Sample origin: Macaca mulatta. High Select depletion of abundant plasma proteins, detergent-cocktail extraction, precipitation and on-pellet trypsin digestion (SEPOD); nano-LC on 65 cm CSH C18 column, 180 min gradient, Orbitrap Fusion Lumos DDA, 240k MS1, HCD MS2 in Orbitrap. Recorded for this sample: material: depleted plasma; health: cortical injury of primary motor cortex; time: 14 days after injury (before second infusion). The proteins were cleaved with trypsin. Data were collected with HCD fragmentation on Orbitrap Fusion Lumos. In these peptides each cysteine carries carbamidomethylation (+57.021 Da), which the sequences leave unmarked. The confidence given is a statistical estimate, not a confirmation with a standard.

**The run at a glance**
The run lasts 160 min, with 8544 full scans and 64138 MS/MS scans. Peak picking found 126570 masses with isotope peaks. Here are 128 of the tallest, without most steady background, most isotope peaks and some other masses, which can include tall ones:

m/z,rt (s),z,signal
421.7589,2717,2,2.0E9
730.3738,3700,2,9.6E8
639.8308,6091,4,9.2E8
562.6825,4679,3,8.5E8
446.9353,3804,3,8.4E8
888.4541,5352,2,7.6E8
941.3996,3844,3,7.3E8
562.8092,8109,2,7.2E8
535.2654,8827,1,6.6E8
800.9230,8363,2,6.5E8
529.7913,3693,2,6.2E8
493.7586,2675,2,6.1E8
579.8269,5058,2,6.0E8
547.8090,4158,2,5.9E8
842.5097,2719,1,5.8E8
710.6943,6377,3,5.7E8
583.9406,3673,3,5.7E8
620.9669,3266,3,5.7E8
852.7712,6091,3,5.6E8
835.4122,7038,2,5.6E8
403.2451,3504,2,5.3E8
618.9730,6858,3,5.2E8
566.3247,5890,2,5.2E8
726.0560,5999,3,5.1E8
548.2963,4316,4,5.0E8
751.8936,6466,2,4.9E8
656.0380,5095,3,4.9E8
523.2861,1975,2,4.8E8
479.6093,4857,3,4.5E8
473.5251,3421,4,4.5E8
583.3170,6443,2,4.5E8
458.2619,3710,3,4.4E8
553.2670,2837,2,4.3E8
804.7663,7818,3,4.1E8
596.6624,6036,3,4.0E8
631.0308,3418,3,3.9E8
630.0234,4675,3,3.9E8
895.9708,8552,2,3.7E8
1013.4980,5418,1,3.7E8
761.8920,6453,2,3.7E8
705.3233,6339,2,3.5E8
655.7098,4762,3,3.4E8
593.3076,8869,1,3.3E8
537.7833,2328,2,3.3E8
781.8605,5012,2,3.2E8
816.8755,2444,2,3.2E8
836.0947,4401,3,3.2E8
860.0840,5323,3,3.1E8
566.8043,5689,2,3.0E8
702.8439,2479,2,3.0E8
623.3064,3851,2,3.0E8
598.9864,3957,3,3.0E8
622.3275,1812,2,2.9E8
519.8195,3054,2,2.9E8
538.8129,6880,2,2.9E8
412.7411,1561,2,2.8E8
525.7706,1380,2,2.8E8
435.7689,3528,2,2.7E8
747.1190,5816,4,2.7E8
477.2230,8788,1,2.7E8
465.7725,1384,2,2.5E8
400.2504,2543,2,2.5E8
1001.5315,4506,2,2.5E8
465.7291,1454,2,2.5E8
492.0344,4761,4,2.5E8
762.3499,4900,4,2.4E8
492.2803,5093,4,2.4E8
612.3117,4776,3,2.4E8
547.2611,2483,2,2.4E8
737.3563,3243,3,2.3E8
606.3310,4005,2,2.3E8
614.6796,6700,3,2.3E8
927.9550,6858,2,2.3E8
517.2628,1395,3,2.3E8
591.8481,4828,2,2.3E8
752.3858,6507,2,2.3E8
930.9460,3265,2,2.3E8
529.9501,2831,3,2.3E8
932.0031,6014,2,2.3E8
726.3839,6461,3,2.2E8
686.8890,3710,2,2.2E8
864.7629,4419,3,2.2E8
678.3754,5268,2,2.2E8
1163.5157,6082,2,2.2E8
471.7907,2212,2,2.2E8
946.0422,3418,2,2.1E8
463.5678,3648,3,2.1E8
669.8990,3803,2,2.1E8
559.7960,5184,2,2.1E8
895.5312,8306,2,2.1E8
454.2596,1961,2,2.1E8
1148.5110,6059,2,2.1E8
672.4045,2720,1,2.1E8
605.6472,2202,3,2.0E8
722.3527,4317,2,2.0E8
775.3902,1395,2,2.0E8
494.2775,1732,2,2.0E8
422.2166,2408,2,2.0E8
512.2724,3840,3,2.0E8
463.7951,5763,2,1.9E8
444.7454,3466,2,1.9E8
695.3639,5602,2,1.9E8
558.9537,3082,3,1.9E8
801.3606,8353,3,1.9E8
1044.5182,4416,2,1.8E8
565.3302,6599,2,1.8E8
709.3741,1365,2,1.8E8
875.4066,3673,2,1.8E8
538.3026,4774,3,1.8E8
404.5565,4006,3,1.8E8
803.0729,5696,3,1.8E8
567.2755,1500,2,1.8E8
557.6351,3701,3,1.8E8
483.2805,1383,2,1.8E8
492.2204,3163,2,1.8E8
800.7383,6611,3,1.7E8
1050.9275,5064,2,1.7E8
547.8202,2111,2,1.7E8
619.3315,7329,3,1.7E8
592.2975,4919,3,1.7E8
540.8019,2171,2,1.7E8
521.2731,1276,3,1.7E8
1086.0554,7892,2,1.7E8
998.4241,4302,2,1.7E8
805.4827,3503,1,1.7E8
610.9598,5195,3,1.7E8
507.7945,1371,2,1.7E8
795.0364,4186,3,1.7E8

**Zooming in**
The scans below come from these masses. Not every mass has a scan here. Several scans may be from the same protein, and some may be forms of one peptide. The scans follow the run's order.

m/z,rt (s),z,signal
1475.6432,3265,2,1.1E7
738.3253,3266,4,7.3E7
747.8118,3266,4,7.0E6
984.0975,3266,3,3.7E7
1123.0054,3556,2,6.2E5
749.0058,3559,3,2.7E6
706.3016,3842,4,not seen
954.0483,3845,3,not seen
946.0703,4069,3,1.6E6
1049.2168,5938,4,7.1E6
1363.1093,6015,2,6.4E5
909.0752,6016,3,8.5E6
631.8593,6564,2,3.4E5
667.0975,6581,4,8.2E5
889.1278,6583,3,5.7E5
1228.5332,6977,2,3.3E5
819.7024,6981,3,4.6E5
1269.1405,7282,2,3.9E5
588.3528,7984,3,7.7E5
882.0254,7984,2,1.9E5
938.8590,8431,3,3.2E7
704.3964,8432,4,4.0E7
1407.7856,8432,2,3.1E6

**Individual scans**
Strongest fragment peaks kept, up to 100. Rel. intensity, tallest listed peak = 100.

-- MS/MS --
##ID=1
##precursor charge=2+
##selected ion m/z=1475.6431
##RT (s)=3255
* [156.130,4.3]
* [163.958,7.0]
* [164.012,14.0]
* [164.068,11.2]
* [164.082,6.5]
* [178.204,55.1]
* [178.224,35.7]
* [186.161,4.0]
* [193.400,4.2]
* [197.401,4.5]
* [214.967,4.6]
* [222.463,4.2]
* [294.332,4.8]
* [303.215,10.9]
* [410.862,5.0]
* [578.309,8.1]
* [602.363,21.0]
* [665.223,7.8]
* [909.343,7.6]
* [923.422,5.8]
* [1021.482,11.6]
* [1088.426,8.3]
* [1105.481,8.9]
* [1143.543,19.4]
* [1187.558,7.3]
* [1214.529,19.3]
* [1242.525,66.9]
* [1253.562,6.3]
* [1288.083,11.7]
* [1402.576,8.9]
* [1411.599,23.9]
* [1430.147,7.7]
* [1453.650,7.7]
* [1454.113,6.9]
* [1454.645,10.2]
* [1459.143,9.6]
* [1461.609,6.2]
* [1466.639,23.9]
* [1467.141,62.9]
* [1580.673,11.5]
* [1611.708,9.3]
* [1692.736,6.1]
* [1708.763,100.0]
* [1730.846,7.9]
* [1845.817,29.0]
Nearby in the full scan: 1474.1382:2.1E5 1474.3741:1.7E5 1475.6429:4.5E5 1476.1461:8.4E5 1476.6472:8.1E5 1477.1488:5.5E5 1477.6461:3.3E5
Best hit: SCESNSPFPVHPGTAECCTTEGLERK
Confidence in the match: 0.90
Annotation:
| m/z | ion |
|---|---|
| 303.215 | y2+ |
| 578.309 | PFPVH internal |
| 602.363 | y5+ |
| 665.223 | b6+ |
| 909.343 | b8+ |
| 923.422 | y16++ |
| 1021.482 | y18++ |
| 1088.426 | b10-NH3+ |
| 1105.481 | b10+ |
| 1143.543 | y20++ |
| 1214.529 | a11+ |
| 1242.525 | b11+ |
| 1253.562 | y10+ |
| 1402.576 | b25++ |
| 1453.650 | y12+ |
| 1454.645 | y12+ iso1 |
| 1466.639 | precursor-H2O++ |
| 1467.141 | precursor-NH3++ |
| 1611.708 | y14+ |
| 1708.763 | y15+ |
| 1845.817 | y16+ |

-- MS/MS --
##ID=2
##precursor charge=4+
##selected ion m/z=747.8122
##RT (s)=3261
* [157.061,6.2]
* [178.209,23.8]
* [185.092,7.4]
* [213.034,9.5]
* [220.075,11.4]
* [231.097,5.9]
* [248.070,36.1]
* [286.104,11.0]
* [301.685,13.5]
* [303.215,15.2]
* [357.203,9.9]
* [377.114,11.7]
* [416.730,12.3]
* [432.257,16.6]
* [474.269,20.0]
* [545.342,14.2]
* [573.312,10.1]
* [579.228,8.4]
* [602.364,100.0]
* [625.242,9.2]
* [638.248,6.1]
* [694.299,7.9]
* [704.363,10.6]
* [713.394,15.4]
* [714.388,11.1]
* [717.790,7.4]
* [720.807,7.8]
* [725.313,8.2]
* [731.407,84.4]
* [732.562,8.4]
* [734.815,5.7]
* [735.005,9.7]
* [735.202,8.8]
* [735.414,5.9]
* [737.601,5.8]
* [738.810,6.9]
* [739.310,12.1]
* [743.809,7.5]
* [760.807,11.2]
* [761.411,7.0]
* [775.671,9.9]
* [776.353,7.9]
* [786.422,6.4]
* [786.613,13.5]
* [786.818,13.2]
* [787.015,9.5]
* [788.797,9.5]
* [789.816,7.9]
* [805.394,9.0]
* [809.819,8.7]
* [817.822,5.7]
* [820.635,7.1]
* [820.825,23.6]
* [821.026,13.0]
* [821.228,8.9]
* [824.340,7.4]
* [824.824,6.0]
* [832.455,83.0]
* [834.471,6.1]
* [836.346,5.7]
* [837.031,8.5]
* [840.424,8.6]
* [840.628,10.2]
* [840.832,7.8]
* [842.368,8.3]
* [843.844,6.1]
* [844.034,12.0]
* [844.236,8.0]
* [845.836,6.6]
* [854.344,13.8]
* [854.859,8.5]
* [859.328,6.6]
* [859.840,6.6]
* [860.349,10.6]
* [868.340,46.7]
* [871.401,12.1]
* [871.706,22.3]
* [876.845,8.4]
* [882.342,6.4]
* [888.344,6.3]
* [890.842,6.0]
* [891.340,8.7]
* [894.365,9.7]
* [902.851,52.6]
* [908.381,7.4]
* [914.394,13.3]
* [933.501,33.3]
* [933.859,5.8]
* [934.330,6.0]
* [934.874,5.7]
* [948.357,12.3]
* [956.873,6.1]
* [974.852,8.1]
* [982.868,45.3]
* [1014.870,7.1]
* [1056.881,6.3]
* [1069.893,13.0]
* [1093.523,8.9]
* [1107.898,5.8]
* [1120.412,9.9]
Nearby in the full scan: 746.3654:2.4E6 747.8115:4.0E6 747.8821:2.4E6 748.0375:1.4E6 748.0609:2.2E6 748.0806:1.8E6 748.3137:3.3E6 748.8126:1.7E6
Best hit: SCESNSPFPVHPGTAECCTTEGLERK with a calcium ion in place of two protons (+37.947 Da); the site is not settled
Confidence in the match: 0.40
Annotation:
| m/z | ion |
|---|---|
| 185.092 | SP internal |
| 220.075 | a2+ |
| 231.097 | TE internal |
| 248.070 | b2+ |
| 301.685 | y5++ |
| 303.215 | y2+ |
| 357.203 | y6-H2O++ |
| 377.114 | b3+ |
| 416.730 | y7++ |
| 432.257 | y3+ |
| 545.342 | y4+ |
| 602.364 | y5+ |
| 713.394 | y6-H2O+ |
| 731.407 | y6+ |
| 832.455 | y7+ |
| 842.368 | y22+++ |
| 859.328 | b16-H2O++ |
| 868.340 | b16++ |
| 891.340 | b8-H2O+ |
| 914.394 | y24+++ |
| 933.501 | y8+ |
| 948.357 | b17++ |
| 1069.893 | b19-H2O++ |
| 1093.523 | y9+ |
| 1120.412 | b20-H2O++ |

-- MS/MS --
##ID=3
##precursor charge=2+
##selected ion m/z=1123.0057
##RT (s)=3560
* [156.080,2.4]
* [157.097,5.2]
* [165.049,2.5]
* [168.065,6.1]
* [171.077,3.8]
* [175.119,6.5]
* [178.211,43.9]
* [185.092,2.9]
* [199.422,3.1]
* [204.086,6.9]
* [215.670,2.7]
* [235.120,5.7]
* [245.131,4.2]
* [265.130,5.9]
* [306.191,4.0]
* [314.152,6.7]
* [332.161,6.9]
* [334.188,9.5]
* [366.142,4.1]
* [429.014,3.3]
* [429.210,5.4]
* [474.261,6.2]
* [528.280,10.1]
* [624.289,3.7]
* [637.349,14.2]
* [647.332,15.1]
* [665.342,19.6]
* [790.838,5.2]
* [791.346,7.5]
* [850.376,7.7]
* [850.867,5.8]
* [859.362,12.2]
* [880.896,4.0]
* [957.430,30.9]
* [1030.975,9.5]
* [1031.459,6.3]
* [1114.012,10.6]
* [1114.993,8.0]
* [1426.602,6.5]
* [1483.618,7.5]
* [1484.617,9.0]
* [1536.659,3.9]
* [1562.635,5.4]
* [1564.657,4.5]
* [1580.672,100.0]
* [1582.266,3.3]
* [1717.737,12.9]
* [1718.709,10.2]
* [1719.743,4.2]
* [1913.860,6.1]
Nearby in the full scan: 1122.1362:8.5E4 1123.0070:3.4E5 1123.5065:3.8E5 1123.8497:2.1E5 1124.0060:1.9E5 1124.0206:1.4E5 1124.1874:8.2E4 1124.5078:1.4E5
Best hit: SPFPVHPGTAECCTTEGLER
Confidence in the match: 0.90
Annotation:
| m/z | ion |
|---|---|
| 157.097 | a2+ |
| 175.119 | y1+ |
| 185.092 | b2+ |
| 235.120 | HP internal |
| 245.131 | PF internal |
| 314.152 | b3-H2O+ |
| 332.161 | b3+ |
| 334.188 | PVH internal |
| 429.210 | b4+ |
| 474.261 | y4+ |
| 528.280 | b5+ |
| 637.349 | a6+ |
| 647.332 | b6-H2O+ |
| 665.342 | b6+ |
| 790.838 | y14++ |
| 791.346 | y14++ iso1 |
| 850.376 | y15-H2O++ |
| 850.867 | y15-NH3++ |
| 859.362 | y15++ |
| 957.430 | y17++ |
| 1030.975 | y18++ |
| 1114.012 | precursor-H2O++ |
| 1426.602 | y12+ |
| 1483.618 | y13+ |
| 1484.617 | y13+ iso1 |
| 1562.635 | y14-H2O+ |
| 1580.672 | y14+ |
| 1717.737 | y15+ |
| 1913.860 | y17+ |

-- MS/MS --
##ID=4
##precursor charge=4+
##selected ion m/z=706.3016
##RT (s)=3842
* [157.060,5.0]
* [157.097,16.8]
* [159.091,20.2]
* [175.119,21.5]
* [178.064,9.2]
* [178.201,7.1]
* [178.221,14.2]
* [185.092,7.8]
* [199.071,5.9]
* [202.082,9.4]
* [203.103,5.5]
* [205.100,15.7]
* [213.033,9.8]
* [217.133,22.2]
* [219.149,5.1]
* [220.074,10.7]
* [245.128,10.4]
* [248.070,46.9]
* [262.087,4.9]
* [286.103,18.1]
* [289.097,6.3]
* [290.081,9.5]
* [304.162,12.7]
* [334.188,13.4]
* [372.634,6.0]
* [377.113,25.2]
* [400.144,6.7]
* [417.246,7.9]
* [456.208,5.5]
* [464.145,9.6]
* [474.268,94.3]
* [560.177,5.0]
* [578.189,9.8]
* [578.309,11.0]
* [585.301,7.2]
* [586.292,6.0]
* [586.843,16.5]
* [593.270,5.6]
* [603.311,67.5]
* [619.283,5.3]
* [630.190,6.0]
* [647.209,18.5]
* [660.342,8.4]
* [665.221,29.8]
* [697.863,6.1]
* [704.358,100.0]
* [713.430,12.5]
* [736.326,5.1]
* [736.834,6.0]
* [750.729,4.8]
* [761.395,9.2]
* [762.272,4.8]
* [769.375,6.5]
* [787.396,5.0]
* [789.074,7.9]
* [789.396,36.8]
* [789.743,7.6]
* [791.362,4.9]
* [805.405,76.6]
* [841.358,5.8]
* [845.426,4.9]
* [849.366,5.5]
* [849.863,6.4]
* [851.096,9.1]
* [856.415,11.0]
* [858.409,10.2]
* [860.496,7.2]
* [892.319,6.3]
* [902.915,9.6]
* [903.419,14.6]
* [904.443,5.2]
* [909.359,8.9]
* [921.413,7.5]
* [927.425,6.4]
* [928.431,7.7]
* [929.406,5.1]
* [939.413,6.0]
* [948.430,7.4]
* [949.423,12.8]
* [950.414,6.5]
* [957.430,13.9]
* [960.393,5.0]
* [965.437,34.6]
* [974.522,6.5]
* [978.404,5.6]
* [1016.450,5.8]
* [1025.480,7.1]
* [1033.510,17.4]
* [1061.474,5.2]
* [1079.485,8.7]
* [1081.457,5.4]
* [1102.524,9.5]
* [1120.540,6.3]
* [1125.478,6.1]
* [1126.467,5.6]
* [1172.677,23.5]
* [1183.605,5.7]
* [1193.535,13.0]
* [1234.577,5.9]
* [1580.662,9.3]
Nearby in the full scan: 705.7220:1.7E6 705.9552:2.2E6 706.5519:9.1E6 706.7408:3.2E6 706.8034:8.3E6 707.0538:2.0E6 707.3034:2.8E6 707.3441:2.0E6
Against scan 1, this peptide measures about 128.09 Da lighter. Shared peaks include scan 1's b6+. Moved by the same mass, divided by the ion's charge: scan 1's y2+ to 175.119 (y1+ here), y5+ to 474.268 (y4+ here), y15+ to 1580.662 (y14+ here), y18++ to 957.430 (y17++ here), y20++ to 1079.485 (y19++ here).
Best hit: SCESNSPFPVHPGTAECCTTEGLER
Confidence in the match: 0.99
Annotation:
| m/z | ion |
|---|---|
| 157.097 | SP-CO internal |
| 175.119 | y1+ |
| 185.092 | SP internal |
| 202.082 | SN internal |
| 203.103 | TT internal |
| 217.133 | PF-CO internal |
| 220.074 | a2+ |
| 245.128 | PF internal |
| 248.070 | b2+ |
| 262.087 | CT internal |
| 290.081 | CE internal |
| 304.162 | y2+ |
| 334.188 | PVH internal |
| 377.113 | b3+ |
| 417.246 | y3+ |
| 456.208 | PGTAE internal |
| 464.145 | b4+ |
| 474.268 | y4+ |
| 560.177 | b5-H2O+ |
| 578.189 | b5+ |
| 578.309 | PFPVH internal |
| 585.301 | y5-H2O+ |
| 603.311 | y5+ |
| 647.209 | b6-H2O+ |
| 665.221 | b6+ |
| 704.358 | y6+ |
| 762.272 | b7+ |
| 787.396 | y7-H2O+ |
| 805.405 | y7+ |
| 849.366 | b16++ |
| 849.863 | b16++ iso1 |
| 892.319 | b8-NH3+ |
| 948.430 | y17-H2O++ |
| 957.430 | y17++ |
| 965.437 | y8+ |
| 1079.485 | y19++ |
| 1580.662 | y14+ |

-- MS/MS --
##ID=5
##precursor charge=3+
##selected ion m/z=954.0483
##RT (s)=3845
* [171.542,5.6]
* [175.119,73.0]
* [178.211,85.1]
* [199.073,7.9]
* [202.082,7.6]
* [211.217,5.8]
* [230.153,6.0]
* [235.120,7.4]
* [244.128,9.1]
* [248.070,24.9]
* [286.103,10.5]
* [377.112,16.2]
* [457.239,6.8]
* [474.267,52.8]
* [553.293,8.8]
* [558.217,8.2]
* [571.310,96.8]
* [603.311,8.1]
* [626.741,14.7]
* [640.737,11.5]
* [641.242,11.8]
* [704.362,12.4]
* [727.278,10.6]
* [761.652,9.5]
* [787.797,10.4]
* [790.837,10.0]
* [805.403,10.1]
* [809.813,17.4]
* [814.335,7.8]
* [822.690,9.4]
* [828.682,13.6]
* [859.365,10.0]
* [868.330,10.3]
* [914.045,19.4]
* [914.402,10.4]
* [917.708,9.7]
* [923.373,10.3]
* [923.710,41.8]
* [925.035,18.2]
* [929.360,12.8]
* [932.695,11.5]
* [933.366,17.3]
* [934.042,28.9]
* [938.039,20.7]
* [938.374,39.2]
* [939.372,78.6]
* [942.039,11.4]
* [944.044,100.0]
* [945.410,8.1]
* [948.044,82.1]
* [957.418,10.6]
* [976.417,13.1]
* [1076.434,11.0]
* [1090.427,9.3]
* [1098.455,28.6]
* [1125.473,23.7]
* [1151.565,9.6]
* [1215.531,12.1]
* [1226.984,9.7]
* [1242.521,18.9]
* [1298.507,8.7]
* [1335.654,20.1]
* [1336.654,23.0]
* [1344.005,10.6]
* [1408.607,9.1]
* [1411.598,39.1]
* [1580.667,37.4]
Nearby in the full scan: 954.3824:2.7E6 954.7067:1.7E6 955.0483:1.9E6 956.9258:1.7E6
Best hit: no confident match

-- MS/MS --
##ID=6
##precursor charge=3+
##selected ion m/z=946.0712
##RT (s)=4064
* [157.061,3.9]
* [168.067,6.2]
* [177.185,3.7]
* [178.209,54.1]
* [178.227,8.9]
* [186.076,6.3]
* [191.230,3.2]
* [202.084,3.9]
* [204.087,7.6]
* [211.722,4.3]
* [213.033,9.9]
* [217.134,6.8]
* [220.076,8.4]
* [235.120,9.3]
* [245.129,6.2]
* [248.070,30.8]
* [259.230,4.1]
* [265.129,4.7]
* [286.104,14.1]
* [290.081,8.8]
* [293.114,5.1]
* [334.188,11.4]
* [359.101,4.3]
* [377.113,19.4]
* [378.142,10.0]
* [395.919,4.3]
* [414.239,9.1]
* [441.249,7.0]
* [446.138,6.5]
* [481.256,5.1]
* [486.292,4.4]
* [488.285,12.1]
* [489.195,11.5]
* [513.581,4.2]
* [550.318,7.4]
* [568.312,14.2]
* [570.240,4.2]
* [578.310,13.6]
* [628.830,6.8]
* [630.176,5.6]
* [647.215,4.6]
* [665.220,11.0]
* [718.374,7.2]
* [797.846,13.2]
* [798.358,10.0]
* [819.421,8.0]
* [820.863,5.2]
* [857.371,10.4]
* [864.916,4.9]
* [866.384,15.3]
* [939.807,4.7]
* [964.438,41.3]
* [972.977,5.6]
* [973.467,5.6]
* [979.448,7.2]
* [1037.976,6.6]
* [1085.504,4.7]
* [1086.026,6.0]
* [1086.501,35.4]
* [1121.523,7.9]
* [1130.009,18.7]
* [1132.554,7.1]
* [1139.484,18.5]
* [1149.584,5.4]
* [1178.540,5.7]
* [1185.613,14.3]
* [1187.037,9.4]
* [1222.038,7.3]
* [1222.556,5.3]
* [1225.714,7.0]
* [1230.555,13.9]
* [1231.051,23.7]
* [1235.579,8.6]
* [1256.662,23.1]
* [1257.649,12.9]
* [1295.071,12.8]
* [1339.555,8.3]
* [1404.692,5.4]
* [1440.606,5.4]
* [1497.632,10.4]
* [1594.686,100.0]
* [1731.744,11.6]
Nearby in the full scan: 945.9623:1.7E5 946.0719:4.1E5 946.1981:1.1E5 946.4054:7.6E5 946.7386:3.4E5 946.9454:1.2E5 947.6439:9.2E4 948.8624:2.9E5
Compared with scan 4, the neutral mass is about 14.01 Da heavier. Recurring here: that scan's b2+, b3+ and b6+. Shifted by that mass: that scan's y4+ to 488.285, y6+ to 718.374, y7+ to 819.421, y8+ to 979.448, y14+ to 1594.686.
Best hit: SCESNSPFPVHPGTAECCTTEGLE[+14.0157]R
Confidence in the match: 0.65
Other contenders: SCESNSPFPVHPGTAECCTTEGLER[+14.0157] - 0.20
The doubt is over which residue is modified.
Annotation for the leading candidate:
| m/z | ion |
|---|---|
| 202.084 | SN internal |
| 217.134 | PF-CO internal |
| 220.076 | a2+ |
| 235.120 | HP internal |
| 245.129 | PF internal |
| 248.070 | b2+ |
| 290.081 | CE internal |
| 334.188 | PVH internal |
| 359.101 | b3-H2O+ |
| 377.113 | b3+ |
| 414.239 | y3-NH3+ |
| 441.249 | PFPV internal |
| 446.138 | b4-H2O+ |
| 481.256 | FPVH internal |
| 488.285 | y4+ |
| 570.240 | y9++ |
| 578.310 | PFPVH internal |
| 647.215 | b6-H2O+ |
| 665.220 | b6+ |
| 718.374 | y6+ |
| 797.846 | y14++ |
| 819.421 | y7+ |
| 857.371 | y15-H2O++ |
| 866.384 | y15++ |
| 964.438 | y17++ |
| 979.448 | y8+ |
| 1037.976 | y18++ |
| 1086.501 | y19++ |
| 1130.009 | y20++ |
| 1139.484 | y9+ |
| 1187.037 | y21++ |
| 1222.038 | y22-NH3++ |
| 1230.555 | y22++ |
| 1231.051 | y22++ iso1 |
| 1295.071 | y23++ |
| 1440.606 | y12+ |
| 1497.632 | b14+ |
| 1594.686 | y14+ |
| 1731.744 | y15+ |

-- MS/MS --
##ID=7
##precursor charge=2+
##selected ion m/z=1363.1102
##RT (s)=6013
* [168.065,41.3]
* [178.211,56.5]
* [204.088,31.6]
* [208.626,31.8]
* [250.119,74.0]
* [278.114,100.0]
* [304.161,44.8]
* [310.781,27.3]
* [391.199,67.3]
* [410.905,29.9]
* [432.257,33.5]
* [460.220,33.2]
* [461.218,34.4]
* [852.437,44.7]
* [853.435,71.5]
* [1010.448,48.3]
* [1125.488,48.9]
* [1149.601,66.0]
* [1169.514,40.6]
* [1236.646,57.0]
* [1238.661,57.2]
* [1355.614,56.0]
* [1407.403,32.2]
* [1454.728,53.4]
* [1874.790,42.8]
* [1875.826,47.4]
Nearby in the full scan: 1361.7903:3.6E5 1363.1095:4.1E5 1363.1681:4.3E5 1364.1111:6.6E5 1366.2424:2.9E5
Best hit: NYLSMVGSCCTSESPTVCFLKER
Confidence in the match: 0.90
Annotation:
| m/z | ion |
|---|---|
| 250.119 | a2+ |
| 278.114 | b2+ |
| 304.161 | y2+ |
| 391.199 | b3+ |
| 432.257 | y3+ |
| 460.220 | b4-H2O+ |
| 852.437 | y6+ |
| 1149.601 | y9+ |
| 1236.646 | y10+ |

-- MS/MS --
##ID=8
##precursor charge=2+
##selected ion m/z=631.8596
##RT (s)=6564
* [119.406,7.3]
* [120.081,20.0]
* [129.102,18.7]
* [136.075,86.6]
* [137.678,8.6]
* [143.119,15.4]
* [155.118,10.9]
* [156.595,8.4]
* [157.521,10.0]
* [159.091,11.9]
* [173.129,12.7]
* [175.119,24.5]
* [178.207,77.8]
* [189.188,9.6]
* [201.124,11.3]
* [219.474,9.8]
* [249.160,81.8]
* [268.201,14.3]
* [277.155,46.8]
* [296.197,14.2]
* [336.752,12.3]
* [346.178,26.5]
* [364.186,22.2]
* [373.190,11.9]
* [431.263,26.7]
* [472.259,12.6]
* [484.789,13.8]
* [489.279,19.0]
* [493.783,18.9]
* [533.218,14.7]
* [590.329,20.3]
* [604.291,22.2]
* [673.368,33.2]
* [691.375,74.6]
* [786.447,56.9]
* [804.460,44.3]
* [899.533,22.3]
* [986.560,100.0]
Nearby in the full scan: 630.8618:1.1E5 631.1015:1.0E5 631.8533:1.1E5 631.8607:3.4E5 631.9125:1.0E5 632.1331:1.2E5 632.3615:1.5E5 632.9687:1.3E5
Best hit: not identified

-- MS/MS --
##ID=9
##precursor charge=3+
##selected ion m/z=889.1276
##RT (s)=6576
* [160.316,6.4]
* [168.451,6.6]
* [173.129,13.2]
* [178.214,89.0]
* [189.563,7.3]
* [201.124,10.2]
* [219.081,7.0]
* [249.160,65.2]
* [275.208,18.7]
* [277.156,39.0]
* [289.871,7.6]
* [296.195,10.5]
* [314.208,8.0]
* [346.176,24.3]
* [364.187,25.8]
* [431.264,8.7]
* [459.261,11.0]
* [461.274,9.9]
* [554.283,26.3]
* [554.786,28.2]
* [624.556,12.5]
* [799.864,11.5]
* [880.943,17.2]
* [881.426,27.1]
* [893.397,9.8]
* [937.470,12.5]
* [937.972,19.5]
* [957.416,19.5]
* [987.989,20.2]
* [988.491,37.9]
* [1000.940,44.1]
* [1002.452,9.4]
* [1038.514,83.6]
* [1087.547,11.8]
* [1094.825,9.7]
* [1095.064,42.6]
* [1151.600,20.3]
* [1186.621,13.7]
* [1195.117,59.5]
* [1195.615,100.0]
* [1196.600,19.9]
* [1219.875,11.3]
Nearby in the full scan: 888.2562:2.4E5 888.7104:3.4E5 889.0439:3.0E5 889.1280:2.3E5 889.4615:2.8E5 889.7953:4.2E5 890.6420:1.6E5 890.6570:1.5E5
Best hit: YLSLLTTLSNRVCSQYAAYGEKK
Confidence in the match: 0.90
Annotation:
| m/z | ion |
|---|---|
| 173.129 | LS-CO internal |
| 201.124 | LS internal |
| 249.160 | a2+ |
| 275.208 | y2+ |
| 277.156 | b2+ |
| 296.195 | LSL-H2O internal |
| 314.208 | LSL internal |
| 346.176 | b3-H2O+ |
| 364.187 | b3+ |
| 459.261 | b4-H2O+ |
| 461.274 | y4+ |
| 937.470 | y16++ |
| 937.972 | y16++ iso1 |
| 987.989 | y17++ |
| 988.491 | y17++ iso1 |
| 1038.514 | y18++ |
| 1095.064 | y19++ |
| 1151.600 | y20++ |
| 1195.117 | y21++ |
| 1195.615 | y21++ iso1 |

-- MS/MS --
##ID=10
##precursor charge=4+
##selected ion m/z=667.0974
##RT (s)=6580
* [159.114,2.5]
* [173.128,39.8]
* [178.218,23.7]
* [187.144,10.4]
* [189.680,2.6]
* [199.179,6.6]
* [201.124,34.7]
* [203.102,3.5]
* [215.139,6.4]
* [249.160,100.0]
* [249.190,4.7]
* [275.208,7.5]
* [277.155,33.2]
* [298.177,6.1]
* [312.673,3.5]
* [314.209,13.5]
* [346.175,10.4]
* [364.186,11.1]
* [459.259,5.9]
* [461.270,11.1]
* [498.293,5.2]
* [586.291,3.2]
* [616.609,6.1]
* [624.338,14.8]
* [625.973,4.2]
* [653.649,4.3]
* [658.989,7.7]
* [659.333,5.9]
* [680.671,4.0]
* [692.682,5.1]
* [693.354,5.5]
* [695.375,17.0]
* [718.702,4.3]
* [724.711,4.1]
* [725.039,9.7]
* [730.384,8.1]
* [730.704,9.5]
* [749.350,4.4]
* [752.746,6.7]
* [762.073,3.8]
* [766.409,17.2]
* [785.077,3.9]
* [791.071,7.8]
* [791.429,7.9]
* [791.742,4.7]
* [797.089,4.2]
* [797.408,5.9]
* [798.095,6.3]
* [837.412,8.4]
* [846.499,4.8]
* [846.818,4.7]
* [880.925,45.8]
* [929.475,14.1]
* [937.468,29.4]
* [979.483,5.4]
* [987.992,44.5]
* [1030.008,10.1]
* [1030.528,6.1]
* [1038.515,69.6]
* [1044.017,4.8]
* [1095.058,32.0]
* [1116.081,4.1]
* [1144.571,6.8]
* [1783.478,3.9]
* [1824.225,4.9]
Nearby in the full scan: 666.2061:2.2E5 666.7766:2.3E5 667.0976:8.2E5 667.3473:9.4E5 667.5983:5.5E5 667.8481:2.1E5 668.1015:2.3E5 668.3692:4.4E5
The same neutral mass as scan 9, at another charge and at about the same time. Shared peaks include scan 9's b2+, b3+, y2+, y4+, y16++, y17++, y18++ and y19++.
Best hit: YLSLLTTLSNRVCSQYAAYGEKK
Confidence in the match: 0.99
Annotation:
| m/z | ion |
|---|---|
| 173.128 | LS-CO internal |
| 187.144 | LT-CO internal |
| 201.124 | LS internal |
| 203.102 | TT internal |
| 215.139 | LT internal |
| 249.160 | a2+ |
| 275.208 | y2+ |
| 277.155 | b2+ |
| 312.673 | y5++ |
| 314.209 | LSL internal |
| 346.175 | b3-H2O+ |
| 364.186 | b3+ |
| 459.259 | b4-H2O+ |
| 461.270 | y4+ |
| 624.338 | y5+ |
| 658.989 | y17+++ |
| 692.682 | y18+++ |
| 695.375 | y6+ |
| 730.384 | y19+++ |
| 766.409 | y7+ |
| 797.089 | y21+++ |
| 837.412 | y14++ |
| 880.925 | y15++ |
| 929.475 | y8+ |
| 937.468 | y16++ |
| 979.483 | y17-NH3++ |
| 987.992 | y17++ |
| 1030.008 | y18-NH3++ |
| 1038.515 | y18++ |
| 1095.058 | y19++ |
| 1144.571 | y10+ |

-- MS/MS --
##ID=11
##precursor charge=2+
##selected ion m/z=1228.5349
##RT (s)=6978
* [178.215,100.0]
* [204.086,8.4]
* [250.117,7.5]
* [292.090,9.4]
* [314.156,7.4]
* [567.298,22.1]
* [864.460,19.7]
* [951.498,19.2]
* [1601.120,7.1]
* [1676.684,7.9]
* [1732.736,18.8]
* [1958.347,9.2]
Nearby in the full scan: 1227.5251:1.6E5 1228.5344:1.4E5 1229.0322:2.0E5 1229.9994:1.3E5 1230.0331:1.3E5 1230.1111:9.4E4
Best hit: NYLSM[+15.9949]VGSCCTSESPTVCFLK
Confidence in the match: 0.60
Annotation:
| m/z | ion |
|---|---|
| 250.117 | a2+ |
| 567.298 | y4+ |
| 864.460 | y7+ |
| 951.498 | y8+ |
| 1732.736 | y15+ |

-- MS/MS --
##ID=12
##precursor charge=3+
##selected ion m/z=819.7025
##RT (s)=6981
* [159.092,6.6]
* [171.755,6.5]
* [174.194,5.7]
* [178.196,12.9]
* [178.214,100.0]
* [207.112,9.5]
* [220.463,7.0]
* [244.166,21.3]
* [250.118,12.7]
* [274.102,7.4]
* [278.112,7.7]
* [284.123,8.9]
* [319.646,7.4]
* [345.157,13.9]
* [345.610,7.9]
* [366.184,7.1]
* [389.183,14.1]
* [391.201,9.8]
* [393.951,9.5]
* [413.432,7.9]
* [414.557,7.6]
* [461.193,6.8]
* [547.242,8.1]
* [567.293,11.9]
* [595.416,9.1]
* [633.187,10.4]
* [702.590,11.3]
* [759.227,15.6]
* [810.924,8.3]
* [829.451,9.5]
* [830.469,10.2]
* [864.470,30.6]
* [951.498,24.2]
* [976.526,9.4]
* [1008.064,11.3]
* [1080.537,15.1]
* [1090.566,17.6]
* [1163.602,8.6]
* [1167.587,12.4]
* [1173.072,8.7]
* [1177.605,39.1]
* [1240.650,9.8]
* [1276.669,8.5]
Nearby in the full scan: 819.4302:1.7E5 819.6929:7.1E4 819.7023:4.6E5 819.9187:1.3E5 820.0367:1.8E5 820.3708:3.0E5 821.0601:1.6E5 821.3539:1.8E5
Best hit: NYLSM[+15.9949]VGSCCTSESPTVCFLK picked at isotope +1
Confidence in the match: 0.90
Annotation:
| m/z | ion |
|---|---|
| 250.118 | a2+ |
| 278.112 | b2+ |
| 391.201 | b3+ |
| 567.293 | y4+ |
| 864.470 | y7+ |
| 951.498 | y8+ |
| 1080.537 | y9+ |
| 1167.587 | y10+ |

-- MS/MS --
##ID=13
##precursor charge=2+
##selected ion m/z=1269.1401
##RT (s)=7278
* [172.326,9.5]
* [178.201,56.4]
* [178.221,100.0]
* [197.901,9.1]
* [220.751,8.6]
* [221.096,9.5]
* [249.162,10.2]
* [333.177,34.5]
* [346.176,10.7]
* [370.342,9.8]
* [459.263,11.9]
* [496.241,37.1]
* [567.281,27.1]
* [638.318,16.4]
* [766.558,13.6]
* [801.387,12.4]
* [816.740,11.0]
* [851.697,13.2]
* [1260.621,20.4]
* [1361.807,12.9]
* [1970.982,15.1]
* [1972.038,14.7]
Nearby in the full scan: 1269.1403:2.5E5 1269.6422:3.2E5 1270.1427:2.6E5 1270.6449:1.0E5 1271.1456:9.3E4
Against scan 10, this peptide measures about 128.09 Da lighter. Shifted by that mass: that scan's y4+ to 333.177 (y3+ here), y5+ to 496.241 (y4+ here), y6+ to 567.281 (y5+ here), y7+ to 638.318 (y6+ here), y8+ to 801.387 (y7+ here).
Best hit: YLSLLTTLSNRVCSQYAAYGEK
Confidence in the match: 0.60
Annotation:
| m/z | ion |
|---|---|
| 249.162 | a2+ |
| 333.177 | y3+ |
| 346.176 | b3-H2O+ |
| 459.263 | b4-H2O+ |
| 496.241 | y4+ |
| 567.281 | y5+ |
| 638.318 | y6+ |
| 801.387 | y7+ |
| 1260.621 | precursor-NH3++ |
| 1970.982 | b17+ |

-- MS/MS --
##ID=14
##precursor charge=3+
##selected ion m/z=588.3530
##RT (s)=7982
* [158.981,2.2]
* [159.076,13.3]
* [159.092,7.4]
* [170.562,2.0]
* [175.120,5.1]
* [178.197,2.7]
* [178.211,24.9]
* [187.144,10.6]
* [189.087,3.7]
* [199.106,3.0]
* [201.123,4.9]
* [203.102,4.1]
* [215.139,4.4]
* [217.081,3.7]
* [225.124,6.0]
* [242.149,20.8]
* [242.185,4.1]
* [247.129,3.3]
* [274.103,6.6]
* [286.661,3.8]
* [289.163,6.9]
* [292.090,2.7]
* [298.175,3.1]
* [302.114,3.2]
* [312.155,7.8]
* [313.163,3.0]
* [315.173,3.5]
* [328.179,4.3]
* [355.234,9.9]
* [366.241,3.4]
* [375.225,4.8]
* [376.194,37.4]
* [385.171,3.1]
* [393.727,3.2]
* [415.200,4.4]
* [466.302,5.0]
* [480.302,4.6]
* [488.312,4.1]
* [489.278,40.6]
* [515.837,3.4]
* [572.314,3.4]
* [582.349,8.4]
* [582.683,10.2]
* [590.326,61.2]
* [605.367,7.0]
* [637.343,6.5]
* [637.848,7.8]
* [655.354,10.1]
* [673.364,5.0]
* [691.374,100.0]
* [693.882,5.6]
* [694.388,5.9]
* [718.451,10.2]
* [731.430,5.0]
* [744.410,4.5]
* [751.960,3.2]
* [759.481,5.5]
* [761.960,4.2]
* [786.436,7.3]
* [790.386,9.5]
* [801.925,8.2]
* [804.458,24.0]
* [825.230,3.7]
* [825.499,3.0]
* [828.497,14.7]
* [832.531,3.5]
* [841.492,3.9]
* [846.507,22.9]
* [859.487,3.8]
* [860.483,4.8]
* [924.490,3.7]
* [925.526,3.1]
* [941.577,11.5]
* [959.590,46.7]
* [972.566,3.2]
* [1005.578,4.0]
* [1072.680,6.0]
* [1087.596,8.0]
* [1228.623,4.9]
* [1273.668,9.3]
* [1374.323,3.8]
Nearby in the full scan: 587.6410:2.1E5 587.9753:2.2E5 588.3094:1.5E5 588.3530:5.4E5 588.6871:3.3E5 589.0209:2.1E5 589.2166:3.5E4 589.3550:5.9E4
Best hit: LQLKYLSLLTTLSNR
Confidence in the match: 0.99
Annotation:
| m/z | ion |
|---|---|
| 175.120 | y1+ |
| 187.144 | LT-CO internal |
| 201.123 | LS internal |
| 203.102 | TT internal |
| 215.139 | LT internal |
| 225.124 | b2-NH3+ |
| 242.149 | b2+ |
| 242.185 | LK internal |
| 286.661 | y5-H2O++ |
| 289.163 | y2+ |
| 355.234 | b3+ |
| 376.194 | y3+ |
| 393.727 | y7-H2O++ |
| 466.302 | b4-NH3+ |
| 480.302 | b8++ |
| 489.278 | y4+ |
| 572.314 | y5-H2O+ |
| 582.349 | precursor-H2O+++ |
| 582.683 | precursor-NH3+++ |
| 590.326 | y5+ |
| 673.364 | y6-H2O+ |
| 691.374 | y6+ |
| 759.481 | b6+ |
| 786.436 | y7-H2O+ |
| 804.458 | y7+ |
| 828.497 | b7-H2O+ |
| 846.507 | b7+ |
| 941.577 | b8-H2O+ |
| 959.590 | b8+ |
| 1072.680 | b9+ |

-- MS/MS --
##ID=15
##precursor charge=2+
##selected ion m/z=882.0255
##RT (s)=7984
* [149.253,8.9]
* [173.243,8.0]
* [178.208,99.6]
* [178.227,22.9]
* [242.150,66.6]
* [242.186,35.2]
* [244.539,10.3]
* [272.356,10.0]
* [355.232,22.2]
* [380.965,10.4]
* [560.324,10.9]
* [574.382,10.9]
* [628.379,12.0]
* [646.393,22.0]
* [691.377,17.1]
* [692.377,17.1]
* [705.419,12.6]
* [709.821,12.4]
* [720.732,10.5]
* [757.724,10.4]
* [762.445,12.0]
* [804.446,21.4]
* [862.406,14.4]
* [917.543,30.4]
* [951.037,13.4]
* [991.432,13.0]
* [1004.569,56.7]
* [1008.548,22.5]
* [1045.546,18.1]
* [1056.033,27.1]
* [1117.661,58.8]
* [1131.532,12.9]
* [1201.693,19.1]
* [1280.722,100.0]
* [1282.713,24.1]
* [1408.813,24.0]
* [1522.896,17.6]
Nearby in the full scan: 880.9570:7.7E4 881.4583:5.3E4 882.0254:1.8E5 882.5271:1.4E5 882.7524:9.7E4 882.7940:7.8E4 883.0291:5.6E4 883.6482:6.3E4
Same neutral mass as scan 14, at another charge and at about the same time. Recurring here: that scan's b2+, b3+, y6+ and y7+.
Best hit: LQLKYLSLLTTLSNR
Confidence in the match: 0.99
Annotation:
| m/z | ion |
|---|---|
| 242.150 | b2+ |
| 242.186 | LK internal |
| 355.232 | b3+ |
| 628.379 | b5-H2O+ |
| 646.393 | b5+ |
| 691.377 | y6+ |
| 804.446 | y7+ |
| 917.543 | y8+ |
| 1004.569 | y9+ |
| 1117.661 | y10+ |
| 1280.722 | y11+ |
| 1408.813 | y12+ |

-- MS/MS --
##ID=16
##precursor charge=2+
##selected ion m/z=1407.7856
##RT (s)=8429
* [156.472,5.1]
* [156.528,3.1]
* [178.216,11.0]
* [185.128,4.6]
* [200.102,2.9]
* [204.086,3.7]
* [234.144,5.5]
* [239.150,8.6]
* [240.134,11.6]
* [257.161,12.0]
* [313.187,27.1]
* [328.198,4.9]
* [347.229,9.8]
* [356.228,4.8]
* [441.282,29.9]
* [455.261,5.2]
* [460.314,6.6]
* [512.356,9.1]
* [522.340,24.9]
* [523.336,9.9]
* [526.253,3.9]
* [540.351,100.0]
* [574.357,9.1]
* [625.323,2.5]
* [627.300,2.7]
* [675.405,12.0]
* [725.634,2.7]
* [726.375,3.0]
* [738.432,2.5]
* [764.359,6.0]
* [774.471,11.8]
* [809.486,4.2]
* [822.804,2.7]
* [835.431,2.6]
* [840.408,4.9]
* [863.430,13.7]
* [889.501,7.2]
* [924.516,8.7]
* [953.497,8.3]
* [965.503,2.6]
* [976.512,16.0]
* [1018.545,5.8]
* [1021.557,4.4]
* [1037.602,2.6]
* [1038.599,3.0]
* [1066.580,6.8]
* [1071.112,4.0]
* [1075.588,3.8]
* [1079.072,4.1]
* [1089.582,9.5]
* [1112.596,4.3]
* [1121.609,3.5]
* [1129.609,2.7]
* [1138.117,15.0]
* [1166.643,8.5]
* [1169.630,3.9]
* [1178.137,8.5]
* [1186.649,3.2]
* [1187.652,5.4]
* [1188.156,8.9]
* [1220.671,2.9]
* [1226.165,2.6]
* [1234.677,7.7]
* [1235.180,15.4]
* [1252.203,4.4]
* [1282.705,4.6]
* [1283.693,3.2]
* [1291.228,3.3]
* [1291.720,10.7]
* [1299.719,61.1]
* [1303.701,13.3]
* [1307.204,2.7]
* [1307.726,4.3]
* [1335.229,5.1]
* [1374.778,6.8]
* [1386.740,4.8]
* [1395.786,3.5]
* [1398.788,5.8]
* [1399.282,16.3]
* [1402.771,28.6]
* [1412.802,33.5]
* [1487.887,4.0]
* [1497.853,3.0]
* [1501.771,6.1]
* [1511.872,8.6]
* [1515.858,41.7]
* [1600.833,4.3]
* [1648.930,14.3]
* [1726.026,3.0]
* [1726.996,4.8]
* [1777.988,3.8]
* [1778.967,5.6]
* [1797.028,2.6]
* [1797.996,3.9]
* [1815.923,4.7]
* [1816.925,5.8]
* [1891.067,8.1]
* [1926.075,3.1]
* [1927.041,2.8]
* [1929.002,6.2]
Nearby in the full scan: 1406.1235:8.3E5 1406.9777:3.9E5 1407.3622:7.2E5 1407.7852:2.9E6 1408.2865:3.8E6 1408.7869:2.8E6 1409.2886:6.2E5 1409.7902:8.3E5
Best hit: LAQKVPTADLEHVLPLAEDVTNILSK
Confidence in the match: 0.99
Annotation:
| m/z | ion |
|---|---|
| 185.128 | b2+ |
| 200.102 | AQ internal |
| 234.144 | y2+ |
| 257.161 | QK internal |
| 313.187 | b3+ |
| 328.198 | AQK internal |
| 347.229 | y3+ |
| 356.228 | QKV internal |
| 441.282 | b4+ |
| 460.314 | y4+ |
| 512.356 | a5+ |
| 522.340 | b5-H2O+ |
| 526.253 | PLAED internal |
| 540.351 | b5+ |
| 574.357 | y5+ |
| 625.323 | PLAEDV internal |
| 627.300 | PTADLE internal |
| 675.405 | y6+ |
| 774.471 | y7+ |
| 809.486 | b8+ |
| 889.501 | y8+ |
| 924.516 | b9+ |
| 1018.545 | y9+ |
| 1037.602 | b10+ |
| 1038.599 | b10+ iso1 |
| 1089.582 | y10+ |
| 1112.596 | b21-NH3++ |
| 1129.609 | y21-NH3++ |
| 1138.117 | y21++ |
| 1166.643 | b11+ |
| 1169.630 | b22-NH3++ |
| 1178.137 | b22++ |
| 1187.652 | y22++ |
| 1188.156 | y22++ iso1 |
| 1226.165 | b23-NH3++ |
| 1234.677 | b23++ |
| 1235.180 | b23++ iso1 |
| 1291.228 | b24++ |
| 1299.719 | y12+ |
| 1303.701 | b12+ |
| 1307.204 | y24-NH3++ |
| 1374.778 | a13+ |
| 1395.786 | y13-NH3+ |
| 1398.788 | precursor-H2O++ |
| 1399.282 | precursor-NH3++ |
| 1402.771 | b13+ |
| 1412.802 | y13+ |
| 1497.853 | b14-H2O+ |
| 1511.872 | y14+ |
| 1515.858 | b14+ |
| 1648.930 | y15+ |
| 1777.988 | y16+ |
| 1797.028 | b17+ |
| 1891.067 | y17+ |
| 1926.075 | b18+ |

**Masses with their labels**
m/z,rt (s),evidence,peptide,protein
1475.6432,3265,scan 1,SCESNSPFPVHPGTAECCTTEGLERK,Vitamin D-binding protein (G7MT44)
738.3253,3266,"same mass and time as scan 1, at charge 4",SCESNSPFPVHPGTAECCTTEGLERK,Vitamin D-binding protein (G7MT44)
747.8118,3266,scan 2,"SCESNSPFPVHPGTAECCTTEGLERK and a calcium ion in place of two protons (+37.947 Da), position not fixed by the fragments (only a guess)","Vitamin D-binding protein (G7MT44), if the peptide is right"
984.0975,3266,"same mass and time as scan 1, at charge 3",SCESNSPFPVHPGTAECCTTEGLERK,Vitamin D-binding protein (G7MT44)
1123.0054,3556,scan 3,SPFPVHPGTAECCTTEGLER,Vitamin D-binding protein (G7MT44)
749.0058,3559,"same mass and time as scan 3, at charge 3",SPFPVHPGTAECCTTEGLER,Vitamin D-binding protein (G7MT44)
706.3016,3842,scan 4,SCESNSPFPVHPGTAECCTTEGLER,Vitamin D-binding protein (G7MT44)
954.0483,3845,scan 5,unknown,-
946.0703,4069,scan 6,SCESNSPFPVHPGTAECCTTEGLE[+14.0157]R (site uncertain),Vitamin D-binding protein (G7MT44)
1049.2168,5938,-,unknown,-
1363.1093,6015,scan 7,NYLSMVGSCCTSESPTVCFLKER,Vitamin D-binding protein (G7MT44)
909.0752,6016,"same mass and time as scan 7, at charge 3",NYLSMVGSCCTSESPTVCFLKER,Vitamin D-binding protein (G7MT44)
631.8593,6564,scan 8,unknown,-
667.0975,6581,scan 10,YLSLLTTLSNRVCSQYAAYGEKK,Vitamin D-binding protein (G7MT44)
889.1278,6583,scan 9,YLSLLTTLSNRVCSQYAAYGEKK,Vitamin D-binding protein (G7MT44)
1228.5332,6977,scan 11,NYLSM[+15.9949]VGSCCTSESPTVCFLK (uncertain),"Vitamin D-binding protein (G7MT44), if the peptide is right"
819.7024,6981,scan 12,NYLSM[+15.9949]VGSCCTSESPTVCFLK picked at isotope +1,Vitamin D-binding protein (G7MT44)
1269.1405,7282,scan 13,YLSLLTTLSNRVCSQYAAYGEK (uncertain),"Vitamin D-binding protein (G7MT44), if the peptide is right"
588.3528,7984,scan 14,LQLKYLSLLTTLSNR,Vitamin D-binding protein (G7MT44)
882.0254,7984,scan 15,LQLKYLSLLTTLSNR,Vitamin D-binding protein (G7MT44)
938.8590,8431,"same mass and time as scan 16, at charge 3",LAQKVPTADLEHVLPLAEDVTNILSK,Vitamin D-binding protein (G7MT44)
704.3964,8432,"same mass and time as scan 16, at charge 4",LAQKVPTADLEHVLPLAEDVTNILSK,Vitamin D-binding protein (G7MT44)
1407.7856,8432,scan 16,LAQKVPTADLEHVLPLAEDVTNILSK,Vitamin D-binding protein (G7MT44)

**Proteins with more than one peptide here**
- Scans 1, 3, 4, 6, 7, 9, 10, 12, 14, 15 and 16: 8 peptides of Vitamin D-binding protein (GC, G7MT44). These scans cover residues 111-136, 197-246 and 255-280 of its 490 residues. Scans 2, 11 and 13 may belong here too.